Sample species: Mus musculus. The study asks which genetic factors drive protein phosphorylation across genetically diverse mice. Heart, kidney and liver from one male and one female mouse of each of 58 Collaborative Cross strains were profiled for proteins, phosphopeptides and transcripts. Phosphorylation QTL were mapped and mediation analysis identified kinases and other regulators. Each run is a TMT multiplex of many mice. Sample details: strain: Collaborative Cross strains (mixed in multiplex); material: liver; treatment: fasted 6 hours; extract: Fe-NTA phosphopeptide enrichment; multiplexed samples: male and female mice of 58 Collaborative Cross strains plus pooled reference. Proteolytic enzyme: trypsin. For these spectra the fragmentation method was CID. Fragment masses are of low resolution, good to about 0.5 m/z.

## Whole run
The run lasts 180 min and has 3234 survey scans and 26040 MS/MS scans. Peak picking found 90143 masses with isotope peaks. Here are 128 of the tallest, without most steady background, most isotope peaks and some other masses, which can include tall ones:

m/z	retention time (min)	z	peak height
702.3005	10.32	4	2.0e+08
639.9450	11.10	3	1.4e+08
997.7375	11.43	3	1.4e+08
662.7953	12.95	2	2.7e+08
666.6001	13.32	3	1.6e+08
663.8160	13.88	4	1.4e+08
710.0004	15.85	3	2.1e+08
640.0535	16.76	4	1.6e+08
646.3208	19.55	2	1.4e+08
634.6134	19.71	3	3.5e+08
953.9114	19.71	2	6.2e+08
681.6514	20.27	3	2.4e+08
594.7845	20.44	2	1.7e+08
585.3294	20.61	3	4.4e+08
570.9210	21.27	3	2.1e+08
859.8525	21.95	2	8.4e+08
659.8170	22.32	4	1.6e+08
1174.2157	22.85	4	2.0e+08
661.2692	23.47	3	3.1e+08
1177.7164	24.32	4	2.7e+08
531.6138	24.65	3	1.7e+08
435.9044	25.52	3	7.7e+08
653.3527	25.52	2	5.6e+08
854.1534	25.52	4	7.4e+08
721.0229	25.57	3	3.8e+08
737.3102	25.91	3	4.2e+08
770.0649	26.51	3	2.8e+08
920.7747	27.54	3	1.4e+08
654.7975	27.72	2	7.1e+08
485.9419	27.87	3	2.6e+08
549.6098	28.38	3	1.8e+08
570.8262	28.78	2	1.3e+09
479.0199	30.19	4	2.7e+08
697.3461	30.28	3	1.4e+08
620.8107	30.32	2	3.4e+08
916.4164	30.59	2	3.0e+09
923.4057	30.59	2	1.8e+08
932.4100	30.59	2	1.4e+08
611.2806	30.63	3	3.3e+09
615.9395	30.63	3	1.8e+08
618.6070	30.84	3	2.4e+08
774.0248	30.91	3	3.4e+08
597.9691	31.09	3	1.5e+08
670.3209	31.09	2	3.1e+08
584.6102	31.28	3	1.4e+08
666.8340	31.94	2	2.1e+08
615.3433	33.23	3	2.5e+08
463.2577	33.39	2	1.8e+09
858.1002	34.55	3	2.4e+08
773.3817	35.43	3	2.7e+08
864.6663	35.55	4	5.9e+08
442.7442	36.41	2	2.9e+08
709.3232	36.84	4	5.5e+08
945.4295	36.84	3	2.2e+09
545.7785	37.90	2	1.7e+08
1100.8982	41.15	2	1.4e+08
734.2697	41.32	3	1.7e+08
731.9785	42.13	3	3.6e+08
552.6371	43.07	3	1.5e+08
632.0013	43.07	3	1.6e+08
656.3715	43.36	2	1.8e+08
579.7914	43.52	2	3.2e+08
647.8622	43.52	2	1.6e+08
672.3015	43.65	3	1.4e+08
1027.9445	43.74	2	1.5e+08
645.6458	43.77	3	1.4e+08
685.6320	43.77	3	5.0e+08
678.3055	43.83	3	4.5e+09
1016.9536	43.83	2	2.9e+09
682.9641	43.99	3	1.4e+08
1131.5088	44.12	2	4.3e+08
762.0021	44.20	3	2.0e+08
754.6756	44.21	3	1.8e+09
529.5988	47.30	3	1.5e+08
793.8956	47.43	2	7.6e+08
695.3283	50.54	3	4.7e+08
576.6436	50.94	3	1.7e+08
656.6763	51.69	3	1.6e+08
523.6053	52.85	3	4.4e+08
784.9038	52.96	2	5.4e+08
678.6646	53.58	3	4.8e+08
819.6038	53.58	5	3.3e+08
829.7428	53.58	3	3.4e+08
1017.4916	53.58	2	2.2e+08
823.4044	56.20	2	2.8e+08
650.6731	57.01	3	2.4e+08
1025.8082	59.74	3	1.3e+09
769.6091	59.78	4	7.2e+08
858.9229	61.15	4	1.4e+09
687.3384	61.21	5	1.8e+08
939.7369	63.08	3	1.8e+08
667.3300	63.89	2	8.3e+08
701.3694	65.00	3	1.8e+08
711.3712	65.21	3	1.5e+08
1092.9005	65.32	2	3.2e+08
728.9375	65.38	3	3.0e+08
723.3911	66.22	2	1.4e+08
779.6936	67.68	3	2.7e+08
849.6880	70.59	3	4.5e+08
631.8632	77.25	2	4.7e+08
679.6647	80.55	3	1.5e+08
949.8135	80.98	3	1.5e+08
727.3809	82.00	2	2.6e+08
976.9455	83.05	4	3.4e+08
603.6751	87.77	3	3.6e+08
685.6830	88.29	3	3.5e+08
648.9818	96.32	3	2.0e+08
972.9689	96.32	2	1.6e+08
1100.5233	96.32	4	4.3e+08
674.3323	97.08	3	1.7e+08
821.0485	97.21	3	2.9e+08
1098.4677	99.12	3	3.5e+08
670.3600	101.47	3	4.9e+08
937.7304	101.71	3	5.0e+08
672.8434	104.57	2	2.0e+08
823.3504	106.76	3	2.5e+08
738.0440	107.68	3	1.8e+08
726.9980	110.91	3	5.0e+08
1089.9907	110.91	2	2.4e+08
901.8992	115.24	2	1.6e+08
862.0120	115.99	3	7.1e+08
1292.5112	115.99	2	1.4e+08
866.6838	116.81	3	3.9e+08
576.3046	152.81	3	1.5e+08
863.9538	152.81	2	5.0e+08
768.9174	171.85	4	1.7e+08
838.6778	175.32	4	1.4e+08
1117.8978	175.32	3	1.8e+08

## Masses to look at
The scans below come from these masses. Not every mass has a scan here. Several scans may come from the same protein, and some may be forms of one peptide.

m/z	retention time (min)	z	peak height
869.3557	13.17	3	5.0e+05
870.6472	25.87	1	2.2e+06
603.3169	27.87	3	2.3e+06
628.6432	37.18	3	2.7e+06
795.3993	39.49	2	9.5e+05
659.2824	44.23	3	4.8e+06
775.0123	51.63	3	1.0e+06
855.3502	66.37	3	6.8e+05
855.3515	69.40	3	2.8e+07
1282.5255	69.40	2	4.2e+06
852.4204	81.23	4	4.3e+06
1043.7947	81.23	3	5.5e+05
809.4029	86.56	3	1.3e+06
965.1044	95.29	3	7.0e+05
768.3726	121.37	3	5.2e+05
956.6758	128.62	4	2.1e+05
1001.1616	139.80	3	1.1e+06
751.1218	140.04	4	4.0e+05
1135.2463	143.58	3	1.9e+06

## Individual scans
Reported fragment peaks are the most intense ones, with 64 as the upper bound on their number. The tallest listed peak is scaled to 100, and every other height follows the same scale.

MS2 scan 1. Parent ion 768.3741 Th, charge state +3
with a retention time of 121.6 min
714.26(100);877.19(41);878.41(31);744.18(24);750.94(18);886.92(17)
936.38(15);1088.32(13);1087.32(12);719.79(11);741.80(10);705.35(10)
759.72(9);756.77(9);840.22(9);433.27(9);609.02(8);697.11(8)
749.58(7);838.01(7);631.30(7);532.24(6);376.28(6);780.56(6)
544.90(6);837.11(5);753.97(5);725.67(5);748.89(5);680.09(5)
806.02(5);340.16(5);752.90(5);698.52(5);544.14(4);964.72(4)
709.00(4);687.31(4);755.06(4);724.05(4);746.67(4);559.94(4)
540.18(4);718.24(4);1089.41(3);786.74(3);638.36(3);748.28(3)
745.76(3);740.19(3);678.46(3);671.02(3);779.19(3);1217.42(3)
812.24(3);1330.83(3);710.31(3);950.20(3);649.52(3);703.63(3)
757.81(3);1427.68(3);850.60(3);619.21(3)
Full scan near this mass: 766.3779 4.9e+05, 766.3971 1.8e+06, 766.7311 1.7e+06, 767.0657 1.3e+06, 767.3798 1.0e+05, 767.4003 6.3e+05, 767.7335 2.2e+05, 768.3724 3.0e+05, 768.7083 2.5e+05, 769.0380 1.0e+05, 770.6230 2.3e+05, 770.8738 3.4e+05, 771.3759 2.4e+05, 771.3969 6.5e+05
Candidates:
  (+229.16)-SPGS(+79.97)PAAPELPIETELDDR | more likely than not, 65%
  (+229.16)-S(+79.97)PGSPAAPELPIETELDDR | less likely, 25%
Annotation under the best match:
* 748.28 = y6
* 1087.32 = y9
* 544.14 = y9++
* 609.02 = b10++
* 936.38 = y17-H2O++
* 540.18 = b4-H3PO4
* 779.19 = b7-H3PO4
* 714.26 = y12++ or b12++
* 877.19 = y7 or b7

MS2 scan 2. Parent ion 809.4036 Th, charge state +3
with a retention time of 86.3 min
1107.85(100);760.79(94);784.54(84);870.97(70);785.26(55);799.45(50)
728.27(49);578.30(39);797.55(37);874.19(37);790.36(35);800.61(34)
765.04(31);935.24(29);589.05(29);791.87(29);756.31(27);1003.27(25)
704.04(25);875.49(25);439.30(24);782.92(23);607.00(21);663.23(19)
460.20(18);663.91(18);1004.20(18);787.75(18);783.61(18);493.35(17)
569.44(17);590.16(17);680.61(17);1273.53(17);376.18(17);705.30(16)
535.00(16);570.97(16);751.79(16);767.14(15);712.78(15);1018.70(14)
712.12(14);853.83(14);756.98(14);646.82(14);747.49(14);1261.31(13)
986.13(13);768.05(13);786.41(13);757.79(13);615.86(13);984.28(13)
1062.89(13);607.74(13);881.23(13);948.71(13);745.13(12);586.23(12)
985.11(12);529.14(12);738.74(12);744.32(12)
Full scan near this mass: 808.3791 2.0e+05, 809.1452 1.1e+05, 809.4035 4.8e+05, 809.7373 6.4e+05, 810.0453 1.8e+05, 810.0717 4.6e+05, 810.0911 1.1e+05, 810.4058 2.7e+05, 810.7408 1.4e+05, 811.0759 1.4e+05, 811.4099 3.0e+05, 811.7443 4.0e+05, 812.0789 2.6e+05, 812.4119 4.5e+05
Candidates:
  (+229.16)-RISHSLYS(+79.97)GIEGLDESPTR | highly likely, 95%
Annotation:
* 460.20 = y4
* 589.05 = y5
* 704.04 = y6
* 874.19 = y8
* 1003.27 = y9
* 586.23 = b3
* 984.28 = b15++
* 578.30 = b8-H3PO4++
* 646.82 = b9-H2O++
* 663.23 = b10-H3PO4++
* 728.27 = b11-H3PO4++
* 756.31 = b12-H3PO4++
* 1004.20 = y9 iso1

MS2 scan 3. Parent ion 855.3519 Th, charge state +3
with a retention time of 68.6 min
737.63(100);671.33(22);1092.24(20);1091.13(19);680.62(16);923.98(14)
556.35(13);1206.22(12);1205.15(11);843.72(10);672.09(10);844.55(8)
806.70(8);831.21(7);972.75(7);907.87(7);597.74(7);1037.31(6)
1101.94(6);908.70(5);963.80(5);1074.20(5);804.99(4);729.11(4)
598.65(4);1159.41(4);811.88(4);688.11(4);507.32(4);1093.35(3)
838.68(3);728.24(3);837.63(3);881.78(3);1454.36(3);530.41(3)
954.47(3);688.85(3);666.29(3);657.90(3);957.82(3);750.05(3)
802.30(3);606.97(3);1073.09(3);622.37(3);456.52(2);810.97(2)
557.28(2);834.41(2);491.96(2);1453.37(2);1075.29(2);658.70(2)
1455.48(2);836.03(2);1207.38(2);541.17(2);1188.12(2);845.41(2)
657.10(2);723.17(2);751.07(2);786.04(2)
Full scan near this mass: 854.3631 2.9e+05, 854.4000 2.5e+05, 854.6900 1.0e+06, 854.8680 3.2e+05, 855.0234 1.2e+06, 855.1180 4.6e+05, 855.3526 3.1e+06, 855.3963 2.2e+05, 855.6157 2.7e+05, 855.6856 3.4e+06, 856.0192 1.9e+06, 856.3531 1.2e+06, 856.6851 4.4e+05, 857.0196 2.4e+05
Candidates:
  (+229.16)-RVS(+79.97)VC(+57.02)AETFNPDEEEEDND | more likely than not, 80%
  (+229.16)-RVSVC(+57.02)AET(+79.97)FNPDEEEEDND | less likely, 15%
Annotation under the best match:
* 1091.13 = y9
* 1205.15 = y10
* 556.35 = b7++
* 606.97 = b8++
* 680.62 = b9++
* 737.63 = b10++
* 843.72 = b12++
* 907.87 = b13++
* 507.32 = b7-H3PO4++
* 671.33 = b9-H2O++

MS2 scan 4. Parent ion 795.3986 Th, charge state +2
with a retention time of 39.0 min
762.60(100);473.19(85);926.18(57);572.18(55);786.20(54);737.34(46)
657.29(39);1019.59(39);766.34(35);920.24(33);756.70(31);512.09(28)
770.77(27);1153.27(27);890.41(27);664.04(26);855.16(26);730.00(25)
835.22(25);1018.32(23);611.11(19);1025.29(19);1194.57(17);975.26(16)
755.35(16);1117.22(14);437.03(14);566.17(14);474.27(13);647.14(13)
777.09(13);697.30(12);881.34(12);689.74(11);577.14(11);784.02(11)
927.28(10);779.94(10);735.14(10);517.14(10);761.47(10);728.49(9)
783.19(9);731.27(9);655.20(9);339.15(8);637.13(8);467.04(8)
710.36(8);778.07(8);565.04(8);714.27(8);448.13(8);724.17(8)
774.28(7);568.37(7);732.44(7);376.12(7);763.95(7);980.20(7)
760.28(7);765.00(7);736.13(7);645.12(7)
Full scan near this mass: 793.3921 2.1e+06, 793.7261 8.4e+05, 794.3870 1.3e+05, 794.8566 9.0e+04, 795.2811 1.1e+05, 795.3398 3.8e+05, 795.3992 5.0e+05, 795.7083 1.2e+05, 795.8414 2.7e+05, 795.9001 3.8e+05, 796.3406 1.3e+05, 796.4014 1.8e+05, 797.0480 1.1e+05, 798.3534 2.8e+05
Candidates:
  (+229.16)-QDVPPS(+79.97)PSQVAR | highly likely, 85%
Annotation:
* 657.29 = y6
* 1018.32 = y9
* 572.18 = b3
* 766.34 = b5
* 473.19 = y4 or b2
* 1019.59 = y10-H3PO4 or b8-H3PO4
* 786.20 = parent-H2O++

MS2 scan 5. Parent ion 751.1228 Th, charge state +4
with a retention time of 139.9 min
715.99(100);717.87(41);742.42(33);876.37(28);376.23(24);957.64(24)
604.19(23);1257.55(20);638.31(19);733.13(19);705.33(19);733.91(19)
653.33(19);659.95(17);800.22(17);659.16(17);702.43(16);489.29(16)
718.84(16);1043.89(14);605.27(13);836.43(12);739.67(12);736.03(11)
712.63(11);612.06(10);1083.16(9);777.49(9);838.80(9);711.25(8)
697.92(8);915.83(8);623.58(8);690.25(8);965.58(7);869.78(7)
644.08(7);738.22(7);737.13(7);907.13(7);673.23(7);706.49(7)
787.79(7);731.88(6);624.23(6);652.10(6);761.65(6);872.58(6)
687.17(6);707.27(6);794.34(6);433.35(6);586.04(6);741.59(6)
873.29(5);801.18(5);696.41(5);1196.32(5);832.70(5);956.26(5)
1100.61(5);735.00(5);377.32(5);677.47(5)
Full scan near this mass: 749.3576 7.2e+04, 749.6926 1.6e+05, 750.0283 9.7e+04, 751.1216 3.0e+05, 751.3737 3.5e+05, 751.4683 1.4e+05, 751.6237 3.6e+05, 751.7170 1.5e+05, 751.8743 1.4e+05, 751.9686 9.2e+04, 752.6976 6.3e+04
Candidates:
  (+229.16)-HNLFEDNM(+15.99)ALPSESVSS(+79.97)LTDLK(+229.16) | about even, 45%
  (+229.16)-HNLFEDNM(+15.99)ALPSESVS(+79.97)SLTDLK(+229.16) | about even, 40%
  (+229.16)-HNLFEDNM(+15.99)ALPSES(+79.97)VSSLTDLK(+229.16) | less likely, 5%
Annotation under the best match:
* 376.23 = y1
* 489.29 = y2
* 604.19 = y3
* 705.33 = y4
* 659.16 = b9++
* 715.99 = b10++
* 872.58 = b13++
* 915.83 = b14++
* 965.58 = b15++
* 1257.55 = b20++
* 777.49 = y12-H2O++
* 1043.89 = b17-H3PO4++
* 377.32 = y1 iso1
* 706.49 = y4 iso1

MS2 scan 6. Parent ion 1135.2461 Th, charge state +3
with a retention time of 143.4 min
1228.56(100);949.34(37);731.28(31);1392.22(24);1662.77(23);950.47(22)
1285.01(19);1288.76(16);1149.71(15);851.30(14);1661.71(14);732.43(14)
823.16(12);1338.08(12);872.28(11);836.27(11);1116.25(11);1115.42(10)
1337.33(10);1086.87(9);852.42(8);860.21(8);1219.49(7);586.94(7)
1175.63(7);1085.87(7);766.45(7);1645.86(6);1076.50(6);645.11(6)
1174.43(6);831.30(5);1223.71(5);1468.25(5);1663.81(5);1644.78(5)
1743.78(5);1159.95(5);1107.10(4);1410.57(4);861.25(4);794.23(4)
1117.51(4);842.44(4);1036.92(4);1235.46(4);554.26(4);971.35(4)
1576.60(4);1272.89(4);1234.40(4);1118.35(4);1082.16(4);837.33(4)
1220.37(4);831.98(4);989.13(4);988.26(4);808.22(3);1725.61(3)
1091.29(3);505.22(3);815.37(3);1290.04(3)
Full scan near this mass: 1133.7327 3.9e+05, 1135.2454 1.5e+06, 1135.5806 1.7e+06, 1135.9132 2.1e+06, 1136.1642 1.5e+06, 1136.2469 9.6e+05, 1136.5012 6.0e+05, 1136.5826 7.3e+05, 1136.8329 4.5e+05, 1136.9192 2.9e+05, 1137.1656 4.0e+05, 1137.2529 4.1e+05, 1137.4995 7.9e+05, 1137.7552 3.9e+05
Candidates:
  (+229.16)-RVS(+79.97)AILPGAPDNELPSNEVFQEPEEK(+229.16) | almost certain, 99%
Annotation:
* 505.22 = y2
* 731.28 = y4
* 860.21 = y5
* 988.26 = y6
* 1234.40 = y8
* 1661.71 = y12
* 831.30 = y12++
* 1115.42 = y17++
* 1228.56 = y20++
* 1285.01 = y21++
* 836.27 = b5
* 949.34 = b6
* 1174.43 = b9
* 815.37 = b13++
* 872.28 = b14++
* 1337.33 = b22++
* 971.35 = y6-NH3
* 1117.51 = y7-H2O
* 554.26 = b3-H3PO4
* 851.30 = b6-H3PO4
* 1076.50 = b9-H3PO4
* 766.45 = b13-H3PO4++
* 1644.78 = b14-H3PO4
* 823.16 = b14-H3PO4++
* 1036.92 = b18-H3PO4++
* 1159.95 = b20-H3PO4++
* 1223.71 = b21-H3PO4++
* 732.43 = y4 iso1
* 837.33 = b5 iso1
* 852.42 = b6-H3PO4 iso1
* 861.25 = y5 iso1
* 950.47 = b6 iso1

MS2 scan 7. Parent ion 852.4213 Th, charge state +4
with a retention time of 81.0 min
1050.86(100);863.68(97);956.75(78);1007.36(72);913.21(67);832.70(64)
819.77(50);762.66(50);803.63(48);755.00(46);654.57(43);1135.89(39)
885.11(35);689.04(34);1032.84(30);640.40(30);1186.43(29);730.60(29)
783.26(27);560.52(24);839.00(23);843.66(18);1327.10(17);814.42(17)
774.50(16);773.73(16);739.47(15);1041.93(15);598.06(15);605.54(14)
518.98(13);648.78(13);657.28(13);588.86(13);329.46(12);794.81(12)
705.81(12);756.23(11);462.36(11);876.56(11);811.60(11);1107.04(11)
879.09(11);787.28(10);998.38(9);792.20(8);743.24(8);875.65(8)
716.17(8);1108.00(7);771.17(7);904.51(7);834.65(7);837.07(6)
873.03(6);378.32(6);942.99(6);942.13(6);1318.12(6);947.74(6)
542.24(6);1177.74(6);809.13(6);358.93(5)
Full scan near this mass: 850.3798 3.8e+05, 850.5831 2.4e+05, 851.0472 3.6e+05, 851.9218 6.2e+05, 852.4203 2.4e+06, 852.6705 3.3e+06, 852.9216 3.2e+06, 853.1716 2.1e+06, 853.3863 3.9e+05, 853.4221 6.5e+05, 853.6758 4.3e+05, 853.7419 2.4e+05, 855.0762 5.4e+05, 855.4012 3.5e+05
Candidates:
  (+229.16)-RS(+79.97)SDPALTGLSTSVSDNNFSSEEPSRK(+229.16) | about even, 55%
  (+229.16)-RSS(+79.97)DPALTGLSTSVSDNNFSSEEPSRK(+229.16) | about even, 40%
Annotation under the best match:
* 358.93 = y4++
* 762.66 = y11++
* 863.68 = y13++
* 913.21 = y14++
* 956.75 = y15++
* 1007.36 = y16++
* 1050.86 = y17++
* 1107.04 = y18++
* 1135.89 = y19++
* 1186.43 = y20++
* 1327.10 = y23++
* 640.40 = b3
* 462.36 = b6++
* 518.98 = b7++
* 598.06 = b9++
* 654.57 = b10++
* 792.20 = b13++
* 542.24 = b3-H3PO4
* 657.28 = b4-H3PO4
* 329.46 = b4-H3PO4++
* 605.54 = b10-H3PO4++
* 743.24 = b13-H3PO4++
* 832.70 = b14-H2O++
* 648.78 = b11-H3PO4++ or y9++
* 885.11 = b15++ or y23+++

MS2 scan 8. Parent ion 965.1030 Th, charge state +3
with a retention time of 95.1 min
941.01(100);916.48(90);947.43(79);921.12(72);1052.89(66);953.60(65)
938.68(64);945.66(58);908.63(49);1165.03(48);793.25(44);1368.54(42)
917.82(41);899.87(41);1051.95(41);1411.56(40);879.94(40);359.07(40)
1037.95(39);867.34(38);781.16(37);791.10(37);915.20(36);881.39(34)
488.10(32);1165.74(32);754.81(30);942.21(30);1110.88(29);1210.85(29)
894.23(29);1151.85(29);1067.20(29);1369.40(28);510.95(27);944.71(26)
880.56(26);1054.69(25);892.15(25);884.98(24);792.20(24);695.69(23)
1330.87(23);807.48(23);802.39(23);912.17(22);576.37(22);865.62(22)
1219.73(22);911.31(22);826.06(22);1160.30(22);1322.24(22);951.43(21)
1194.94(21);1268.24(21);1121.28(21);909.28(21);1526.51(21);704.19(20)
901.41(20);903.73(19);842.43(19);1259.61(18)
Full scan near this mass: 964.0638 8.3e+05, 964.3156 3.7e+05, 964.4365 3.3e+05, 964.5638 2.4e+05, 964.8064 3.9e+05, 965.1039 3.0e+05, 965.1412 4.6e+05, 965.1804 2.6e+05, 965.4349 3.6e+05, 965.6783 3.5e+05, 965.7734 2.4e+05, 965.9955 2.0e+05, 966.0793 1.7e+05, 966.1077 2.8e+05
Candidates:
  (+229.16)-SS(+79.97)DPALTGLSTSVSDNNFSSEEPSR | less likely, 30%
  (+229.16)-S(+79.97)SDPALTGLSTSVSDNNFSSEEPSR | less likely, 15%
  (+229.16)-SSDPALTGLSTS(+79.97)VSDNNFSSEEPSR | less likely, 15%
  (+229.16)-SSDPALTGLS(+79.97)TSVSDNNFSSEEPSR | less likely, 10%
Annotation under the best match:
* 359.07 = y3
* 488.10 = y4
* 704.19 = y6
* 791.10 = y7
* 1368.54 = y12
* 576.37 = b9++
* 921.12 = b16++
* 1051.95 = b18++
* 1268.24 = b22++
* 792.20 = y7 iso1
* 1369.40 = y12 iso1

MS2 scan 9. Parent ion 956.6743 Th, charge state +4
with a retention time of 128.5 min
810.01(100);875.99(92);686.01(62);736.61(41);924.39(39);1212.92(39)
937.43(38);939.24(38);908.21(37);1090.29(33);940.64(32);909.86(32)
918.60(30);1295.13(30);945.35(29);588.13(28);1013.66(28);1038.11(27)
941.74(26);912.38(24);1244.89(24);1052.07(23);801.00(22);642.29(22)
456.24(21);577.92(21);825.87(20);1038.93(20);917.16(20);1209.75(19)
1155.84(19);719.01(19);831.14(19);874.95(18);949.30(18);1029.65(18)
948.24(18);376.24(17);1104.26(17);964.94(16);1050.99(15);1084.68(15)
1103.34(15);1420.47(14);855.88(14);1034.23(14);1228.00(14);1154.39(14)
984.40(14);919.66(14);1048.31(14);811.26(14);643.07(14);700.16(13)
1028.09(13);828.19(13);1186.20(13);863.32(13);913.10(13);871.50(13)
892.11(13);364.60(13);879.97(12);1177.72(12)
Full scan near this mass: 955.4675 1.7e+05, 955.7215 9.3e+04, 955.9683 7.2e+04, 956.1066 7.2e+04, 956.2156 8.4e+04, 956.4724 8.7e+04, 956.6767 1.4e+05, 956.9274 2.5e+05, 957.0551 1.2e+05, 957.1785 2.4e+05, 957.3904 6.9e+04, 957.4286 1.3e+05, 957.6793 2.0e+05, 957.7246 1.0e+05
Candidates:
  (+42.01)-M(+15.99)NGPVDGLC(+57.02)DHSLSEEGAFMFTSESVGEGHPDK(+229.16) | highly likely, 90%
  (+42.01)-MNGPVDGLC(+57.02)DHSLSEEGAFM(+15.99)FTSESVGEGHPDK(+229.16) | less likely, 5%
Annotation under the best match:
* 376.24 = y1
* 456.24 = y6++
* 577.92 = y9++
* 642.29 = y10++
* 686.01 = y11++
* 736.61 = y12++
* 810.01 = y13++
* 1090.29 = y28+++
* 1038.11 = b19++
* 1103.34 = b20++
* 1228.00 = b22++
* 719.01 = y18+++ or b13-H2O++
* 984.40 = b9-H2O or y16++

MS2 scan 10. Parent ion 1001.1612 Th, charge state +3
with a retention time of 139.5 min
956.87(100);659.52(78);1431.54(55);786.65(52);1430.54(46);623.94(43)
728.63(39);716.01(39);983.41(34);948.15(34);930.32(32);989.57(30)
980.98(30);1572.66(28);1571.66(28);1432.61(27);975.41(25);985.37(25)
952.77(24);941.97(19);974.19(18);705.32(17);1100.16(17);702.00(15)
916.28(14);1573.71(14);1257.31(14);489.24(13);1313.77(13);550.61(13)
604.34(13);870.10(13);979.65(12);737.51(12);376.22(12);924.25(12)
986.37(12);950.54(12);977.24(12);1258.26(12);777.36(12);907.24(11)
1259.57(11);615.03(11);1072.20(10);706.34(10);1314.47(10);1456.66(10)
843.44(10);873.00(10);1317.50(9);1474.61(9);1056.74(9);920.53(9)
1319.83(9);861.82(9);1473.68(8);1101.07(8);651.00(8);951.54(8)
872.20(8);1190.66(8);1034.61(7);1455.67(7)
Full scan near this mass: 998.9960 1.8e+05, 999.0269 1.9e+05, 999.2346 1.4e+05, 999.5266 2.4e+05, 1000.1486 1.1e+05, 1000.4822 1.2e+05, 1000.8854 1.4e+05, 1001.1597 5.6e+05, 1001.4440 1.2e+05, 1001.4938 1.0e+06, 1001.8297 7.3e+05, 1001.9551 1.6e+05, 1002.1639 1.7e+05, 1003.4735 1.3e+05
Candidates:
  (+229.16)-HNLFEDNM(+15.99)ALPSESVSS(+79.97)LTDLK(+229.16) | about even, 55%
  (+229.16)-HNLFEDNM(+15.99)ALPSESVS(+79.97)SLTDLK(+229.16) | less likely, 35%
Annotation under the best match:
* 376.22 = y1
* 489.24 = y2
* 604.34 = y3
* 705.32 = y4
* 1474.61 = y11
* 1571.66 = y12
* 786.65 = y12++
* 623.94 = b8++
* 1317.50 = b9
* 659.52 = b9++
* 1430.54 = b10
* 716.01 = b10++
* 872.20 = b13++
* 916.28 = b14++
* 1257.31 = b20++
* 1313.77 = b21++
* 1456.66 = y11-H2O
* 1473.68 = y12-H3PO4
* 777.36 = y12-H2O++
* 1100.16 = b18-H3PO4++
* 1190.66 = b19-H2O++
* 737.51 = y12-H3PO4++ or y11++
* 956.87 = b15-H2O++ or b15-NH3++
* 985.37 = y6 or b6
* 706.34 = y4 iso1
* 1572.66 = y12 iso1

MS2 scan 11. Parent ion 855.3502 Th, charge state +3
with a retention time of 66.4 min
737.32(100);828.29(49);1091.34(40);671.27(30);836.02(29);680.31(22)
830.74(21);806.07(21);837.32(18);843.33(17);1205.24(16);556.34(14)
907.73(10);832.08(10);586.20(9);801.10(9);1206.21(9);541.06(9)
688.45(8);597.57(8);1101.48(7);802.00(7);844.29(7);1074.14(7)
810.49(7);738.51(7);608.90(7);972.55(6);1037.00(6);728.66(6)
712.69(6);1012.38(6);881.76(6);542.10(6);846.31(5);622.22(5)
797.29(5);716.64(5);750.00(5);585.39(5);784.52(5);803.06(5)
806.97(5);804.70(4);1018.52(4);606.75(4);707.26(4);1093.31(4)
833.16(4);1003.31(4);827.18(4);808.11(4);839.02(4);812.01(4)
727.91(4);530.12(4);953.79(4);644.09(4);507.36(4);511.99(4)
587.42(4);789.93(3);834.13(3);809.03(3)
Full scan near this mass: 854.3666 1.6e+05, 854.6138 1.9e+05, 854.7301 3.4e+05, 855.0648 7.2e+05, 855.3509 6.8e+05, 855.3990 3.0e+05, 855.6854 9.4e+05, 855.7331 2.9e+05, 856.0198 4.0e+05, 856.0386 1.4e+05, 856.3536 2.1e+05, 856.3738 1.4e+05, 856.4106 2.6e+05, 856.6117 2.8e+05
Candidates:
  (+229.16)-RVS(+79.97)VC(+57.02)AETFNPDEEEEDND | about even, 50%
  (+229.16)-RVSVC(+57.02)AET(+79.97)FNPDEEEEDND | about even, 50%
Annotation under the best match:
* 1091.34 = y9
* 1205.24 = y10
* 556.34 = b7++
* 680.31 = b9++
* 737.32 = b10++
* 843.33 = b12++
* 907.73 = b13++
* 972.55 = b14++
* 1037.00 = b15++
* 1101.48 = b16++
* 507.36 = b7-H3PO4++
* 671.27 = b9-H2O++
* 688.45 = b10-H3PO4++
* 1206.21 = y10 iso1

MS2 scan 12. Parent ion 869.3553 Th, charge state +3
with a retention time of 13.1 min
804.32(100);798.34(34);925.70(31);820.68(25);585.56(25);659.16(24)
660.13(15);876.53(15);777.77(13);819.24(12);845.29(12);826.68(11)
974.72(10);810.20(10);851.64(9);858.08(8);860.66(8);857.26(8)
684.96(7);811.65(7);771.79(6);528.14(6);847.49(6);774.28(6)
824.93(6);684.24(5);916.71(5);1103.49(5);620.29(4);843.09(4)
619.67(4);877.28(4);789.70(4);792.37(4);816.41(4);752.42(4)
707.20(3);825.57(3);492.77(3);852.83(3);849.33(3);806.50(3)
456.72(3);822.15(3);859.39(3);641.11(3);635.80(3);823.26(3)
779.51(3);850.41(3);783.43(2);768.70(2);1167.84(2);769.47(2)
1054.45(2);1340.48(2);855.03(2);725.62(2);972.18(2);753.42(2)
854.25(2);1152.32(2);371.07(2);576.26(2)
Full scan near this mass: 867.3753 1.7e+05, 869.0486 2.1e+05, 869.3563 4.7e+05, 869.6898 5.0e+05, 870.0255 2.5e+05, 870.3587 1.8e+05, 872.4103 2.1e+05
Candidates:
  (+229.16)-RGPAETAAADS(+79.97)EADT(+79.97)DPEEER | almost certain, 98%
Annotation:
* 659.16 = y5
* 774.28 = y6
* 635.80 = y10++
* 1054.45 = b9
* 585.56 = b10++
* 826.68 = b14++
* 974.72 = b16++
* 857.26 = y7-H3PO4
* 684.24 = b12-H3PO4++
* 777.77 = b14-H3PO4++
* 925.70 = b16-H3PO4++

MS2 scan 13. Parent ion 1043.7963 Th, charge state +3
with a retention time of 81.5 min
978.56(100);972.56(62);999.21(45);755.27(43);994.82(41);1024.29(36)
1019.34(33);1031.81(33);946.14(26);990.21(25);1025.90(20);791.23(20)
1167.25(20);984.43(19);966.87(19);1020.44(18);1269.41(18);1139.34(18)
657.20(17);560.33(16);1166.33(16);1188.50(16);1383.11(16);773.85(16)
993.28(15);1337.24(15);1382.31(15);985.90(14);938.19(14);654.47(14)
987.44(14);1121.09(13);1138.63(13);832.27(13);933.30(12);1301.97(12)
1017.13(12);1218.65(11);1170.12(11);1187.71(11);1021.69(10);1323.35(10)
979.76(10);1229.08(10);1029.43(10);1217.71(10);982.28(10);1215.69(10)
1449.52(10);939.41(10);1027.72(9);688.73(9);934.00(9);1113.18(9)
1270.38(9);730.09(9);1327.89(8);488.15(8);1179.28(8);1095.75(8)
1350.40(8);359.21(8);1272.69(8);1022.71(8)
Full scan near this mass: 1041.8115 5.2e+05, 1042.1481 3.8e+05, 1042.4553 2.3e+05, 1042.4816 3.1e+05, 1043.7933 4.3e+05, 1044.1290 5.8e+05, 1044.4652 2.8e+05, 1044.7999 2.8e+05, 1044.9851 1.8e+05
Candidates:
  (+229.16)-RS(+79.97)SDPALTGLS(+79.97)TSVSDNNFSSEEPSR | less likely, 15%
  (+229.16)-RS(+79.97)SDPALT(+79.97)GLSTSVSDNNFSSEEPSR | less likely, 10%
  (+229.16)-RS(+79.97)SDPALTGLSTSVS(+79.97)DNNFSSEEPSR | less likely, 10%
  (+229.16)-RSS(+79.97)DPALTGLS(+79.97)TSVSDNNFSSEEPSR | less likely, 10%
Annotation under the best match:
* 359.21 = y3
* 488.15 = y4
* 791.23 = y7
* 938.19 = y8
* 1166.33 = y10
* 1188.50 = y22++
* 755.27 = b4
* 654.47 = b10++
* 982.28 = b16++
* 1170.12 = b19++
* 1350.40 = y12-H2O
* 657.20 = b4-H3PO4
* 1019.34 = b7-NH3
* 688.73 = b11-H3PO4++
* 933.30 = b16-H3PO4++
* 1121.09 = b19-H3PO4++
* 1272.69 = b22-H3PO4++
* 1337.24 = b23-H3PO4++
* 832.27 = b14-H3PO4++ or b13++
* 1139.34 = y21++ or y22-H3PO4++
* 1020.44 = b7-NH3 iso1

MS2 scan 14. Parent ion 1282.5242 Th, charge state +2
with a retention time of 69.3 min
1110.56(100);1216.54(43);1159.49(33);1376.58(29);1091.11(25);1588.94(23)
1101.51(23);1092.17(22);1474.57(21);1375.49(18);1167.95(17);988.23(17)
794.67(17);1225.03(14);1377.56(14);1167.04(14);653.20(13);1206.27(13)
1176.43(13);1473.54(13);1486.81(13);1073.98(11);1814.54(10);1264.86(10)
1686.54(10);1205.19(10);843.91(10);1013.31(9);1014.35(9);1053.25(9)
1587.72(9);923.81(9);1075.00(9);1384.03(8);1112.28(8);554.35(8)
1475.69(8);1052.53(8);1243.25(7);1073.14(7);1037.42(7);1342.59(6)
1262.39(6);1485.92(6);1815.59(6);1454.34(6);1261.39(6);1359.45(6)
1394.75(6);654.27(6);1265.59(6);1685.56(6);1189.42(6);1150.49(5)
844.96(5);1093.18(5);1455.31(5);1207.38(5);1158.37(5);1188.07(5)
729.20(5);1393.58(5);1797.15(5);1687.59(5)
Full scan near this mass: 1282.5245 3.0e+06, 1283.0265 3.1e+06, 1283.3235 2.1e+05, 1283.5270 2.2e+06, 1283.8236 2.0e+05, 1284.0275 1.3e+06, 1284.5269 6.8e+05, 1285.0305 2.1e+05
Candidates:
  (+229.16)-RVS(+79.97)VC(+57.02)AETFNPDEEEEDND | more likely than not, 75%
  (+229.16)-RVSVC(+57.02)AET(+79.97)FNPDEEEEDND | less likely, 25%
Annotation under the best match:
* 1091.11 = y9
* 1205.19 = y10
* 1359.45 = b9
* 1473.54 = b10
* 1685.56 = b12
* 1814.54 = b13
* 1101.51 = b16++
* 1073.14 = y9-H2O
* 1188.07 = y10-NH3
* 554.35 = b3-H3PO4
* 653.20 = b4-H3PO4
* 1013.31 = b7-H3PO4
* 1261.39 = b9-H3PO4
* 1342.59 = b9-NH3
* 1375.49 = b10-H3PO4
* 1587.72 = b12-H3PO4
* 1052.53 = b16-H3PO4++
* 1167.04 = b18-H3PO4++
* 654.27 = b4-H3PO4 iso1
* 1815.59 = b13 iso1

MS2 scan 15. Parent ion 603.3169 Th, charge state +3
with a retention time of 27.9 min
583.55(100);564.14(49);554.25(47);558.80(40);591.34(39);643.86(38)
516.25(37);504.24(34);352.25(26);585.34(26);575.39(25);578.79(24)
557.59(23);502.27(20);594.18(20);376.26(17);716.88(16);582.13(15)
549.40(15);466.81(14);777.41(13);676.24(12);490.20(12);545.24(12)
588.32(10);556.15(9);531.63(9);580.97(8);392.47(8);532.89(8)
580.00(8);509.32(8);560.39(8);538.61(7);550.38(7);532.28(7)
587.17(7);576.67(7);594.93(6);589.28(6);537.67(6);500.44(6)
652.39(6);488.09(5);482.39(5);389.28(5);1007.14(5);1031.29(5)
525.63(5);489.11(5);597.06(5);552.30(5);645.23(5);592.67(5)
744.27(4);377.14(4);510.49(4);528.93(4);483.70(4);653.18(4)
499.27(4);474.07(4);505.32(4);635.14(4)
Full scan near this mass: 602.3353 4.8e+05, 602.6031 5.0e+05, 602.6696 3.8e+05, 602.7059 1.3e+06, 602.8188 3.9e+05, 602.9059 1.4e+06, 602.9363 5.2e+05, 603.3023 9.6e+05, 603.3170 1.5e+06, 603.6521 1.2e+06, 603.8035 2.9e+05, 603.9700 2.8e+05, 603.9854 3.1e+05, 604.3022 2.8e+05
Candidates:
  (+229.16)-HVSS(+79.97)PDVTTAQK(+229.16) | more likely than not, 65%
  (+229.16)-HVS(+79.97)SPDVTTAQK(+229.16) | less likely, 35%
Annotation under the best match:
* 376.26 = y1
* 504.24 = y2
* 575.39 = y3
* 676.24 = y4
* 777.41 = y5
* 545.24 = y8++
* 466.81 = b6++
* 1031.29 = b7
* 516.25 = b7++
* 716.88 = b11++
* 643.86 = b10-H2O++
* 377.14 = y1 iso1
* 505.32 = y2 iso1

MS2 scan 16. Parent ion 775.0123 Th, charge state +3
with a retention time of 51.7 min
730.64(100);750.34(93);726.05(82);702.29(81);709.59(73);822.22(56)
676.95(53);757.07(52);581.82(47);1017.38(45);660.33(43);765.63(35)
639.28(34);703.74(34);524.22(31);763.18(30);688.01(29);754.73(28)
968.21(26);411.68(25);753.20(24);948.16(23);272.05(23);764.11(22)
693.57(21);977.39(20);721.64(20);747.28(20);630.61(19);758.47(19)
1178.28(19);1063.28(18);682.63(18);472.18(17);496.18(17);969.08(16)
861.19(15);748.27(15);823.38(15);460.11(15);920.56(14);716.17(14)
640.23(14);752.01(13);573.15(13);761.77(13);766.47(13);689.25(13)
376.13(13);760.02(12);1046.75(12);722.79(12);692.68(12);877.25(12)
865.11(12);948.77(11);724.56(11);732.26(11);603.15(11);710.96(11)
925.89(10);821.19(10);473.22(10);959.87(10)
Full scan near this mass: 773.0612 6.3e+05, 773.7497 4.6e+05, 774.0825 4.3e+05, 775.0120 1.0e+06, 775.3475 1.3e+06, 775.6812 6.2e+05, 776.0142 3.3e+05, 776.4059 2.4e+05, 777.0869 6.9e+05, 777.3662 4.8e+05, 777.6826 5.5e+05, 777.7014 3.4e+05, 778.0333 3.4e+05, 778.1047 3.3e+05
Candidates:
  (+229.16)-EHSGLS(+79.97)PQDDSNSGMSIPR | highly likely, 90%
  (+229.16)-EHS(+79.97)GLSPQDDSNSGMSIPR | less likely, 5%
Annotation under the best match:
* 272.05 = y2
* 472.18 = y4
* 603.15 = y5
* 660.33 = y6
* 747.28 = y7
* 948.16 = y9
* 1063.28 = y10
* 1178.28 = y11
* 702.29 = y13++
* 496.18 = b2
* 753.20 = b5
* 1017.38 = b7
* 573.15 = b8++
* 630.61 = b9++
* 411.68 = b6-H3PO4++
* 460.11 = b7-H3PO4++
* 524.22 = b8-H3PO4++
* 581.82 = b9-H3PO4++
* 639.28 = b10-H3PO4++
* 682.63 = b11-H3PO4++
* 877.25 = b15-H3PO4++
* 977.39 = b17-H3PO4++
* 822.22 = b6-H3PO4 or y16-H3PO4++
* 861.19 = y8 or b14++

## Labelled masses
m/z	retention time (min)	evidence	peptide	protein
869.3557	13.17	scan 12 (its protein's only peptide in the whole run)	(+229.16)-RGPAETAAADS(+79.97)EADT(+79.97)DPEEER	Fbxo31 (rests on one peptide)
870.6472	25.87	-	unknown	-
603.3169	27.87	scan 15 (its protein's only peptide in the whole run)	(+229.16)-HVSS(+79.97)PDVTTAQK(+229.16) (site uncertain)	Tdp1 (rests on one peptide)
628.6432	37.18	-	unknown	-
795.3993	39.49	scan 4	(+229.16)-QDVPPS(+79.97)PSQVAR	Pard3
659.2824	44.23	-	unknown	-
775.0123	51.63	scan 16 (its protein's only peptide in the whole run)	(+229.16)-EHSGLS(+79.97)PQDDSNSGMSIPR (site uncertain)	Ncoa1 (rests on one peptide)
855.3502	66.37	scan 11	(+229.16)-RVS(+79.97)VC(+57.02)AETFNPDEEEEDND (site uncertain)	Prkar2a
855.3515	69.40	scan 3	(+229.16)-RVS(+79.97)VC(+57.02)AETFNPDEEEEDND (site uncertain)	Prkar2a
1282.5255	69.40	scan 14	(+229.16)-RVS(+79.97)VC(+57.02)AETFNPDEEEEDND (site uncertain)	Prkar2a
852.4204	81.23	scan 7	(+229.16)-RS(+79.97)SDPALTGLSTSVSDNNFSSEEPSRK(+229.16) (site uncertain)	Pard3
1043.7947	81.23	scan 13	(+229.16)-RS(+79.97)SDPALTGLS(+79.97)TSVSDNNFSSEEPSR (only a guess)	Pard3, if the peptide is right
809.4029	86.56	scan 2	(+229.16)-RISHSLYS(+79.97)GIEGLDESPTR	Pard3
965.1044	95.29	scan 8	(+229.16)-SS(+79.97)DPALTGLSTSVSDNNFSSEEPSR (only a guess)	Pard3, if the peptide is right
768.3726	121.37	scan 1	(+229.16)-SPGS(+79.97)PAAPELPIETELDDR (site uncertain)	Pard3
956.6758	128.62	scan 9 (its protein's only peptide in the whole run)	(+42.01)-M(+15.99)NGPVDGLC(+57.02)DHSLSEEGAFMFTSESVGEGHPDK(+229.16) (site uncertain)	Mat1a (rests on one peptide)
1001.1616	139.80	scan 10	(+229.16)-HNLFEDNM(+15.99)ALPSESVSS(+79.97)LTDLK(+229.16) (site uncertain)	Niban1
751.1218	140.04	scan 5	(+229.16)-HNLFEDNM(+15.99)ALPSESVSS(+79.97)LTDLK(+229.16) (site uncertain)	Niban1
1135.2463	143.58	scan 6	(+229.16)-RVS(+79.97)AILPGAPDNELPSNEVFQEPEEK(+229.16)	Niban1

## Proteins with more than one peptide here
- Scans 1, 2, 4 and 7: 4 peptides of Partitioning defective 3 homolog (Pard3, Q99NH2). These scans cover residues 142-168, 692-710, 713-731 and 1307-1318 of its 1333 residues. Scans 8 and 13 may belong here too.
- Scans 5, 6 and 10: 2 peptides of Protein Niban 1 (Niban1, Q3UW53). These scans cover residues 565-586 and 599-624 of its 926 residues.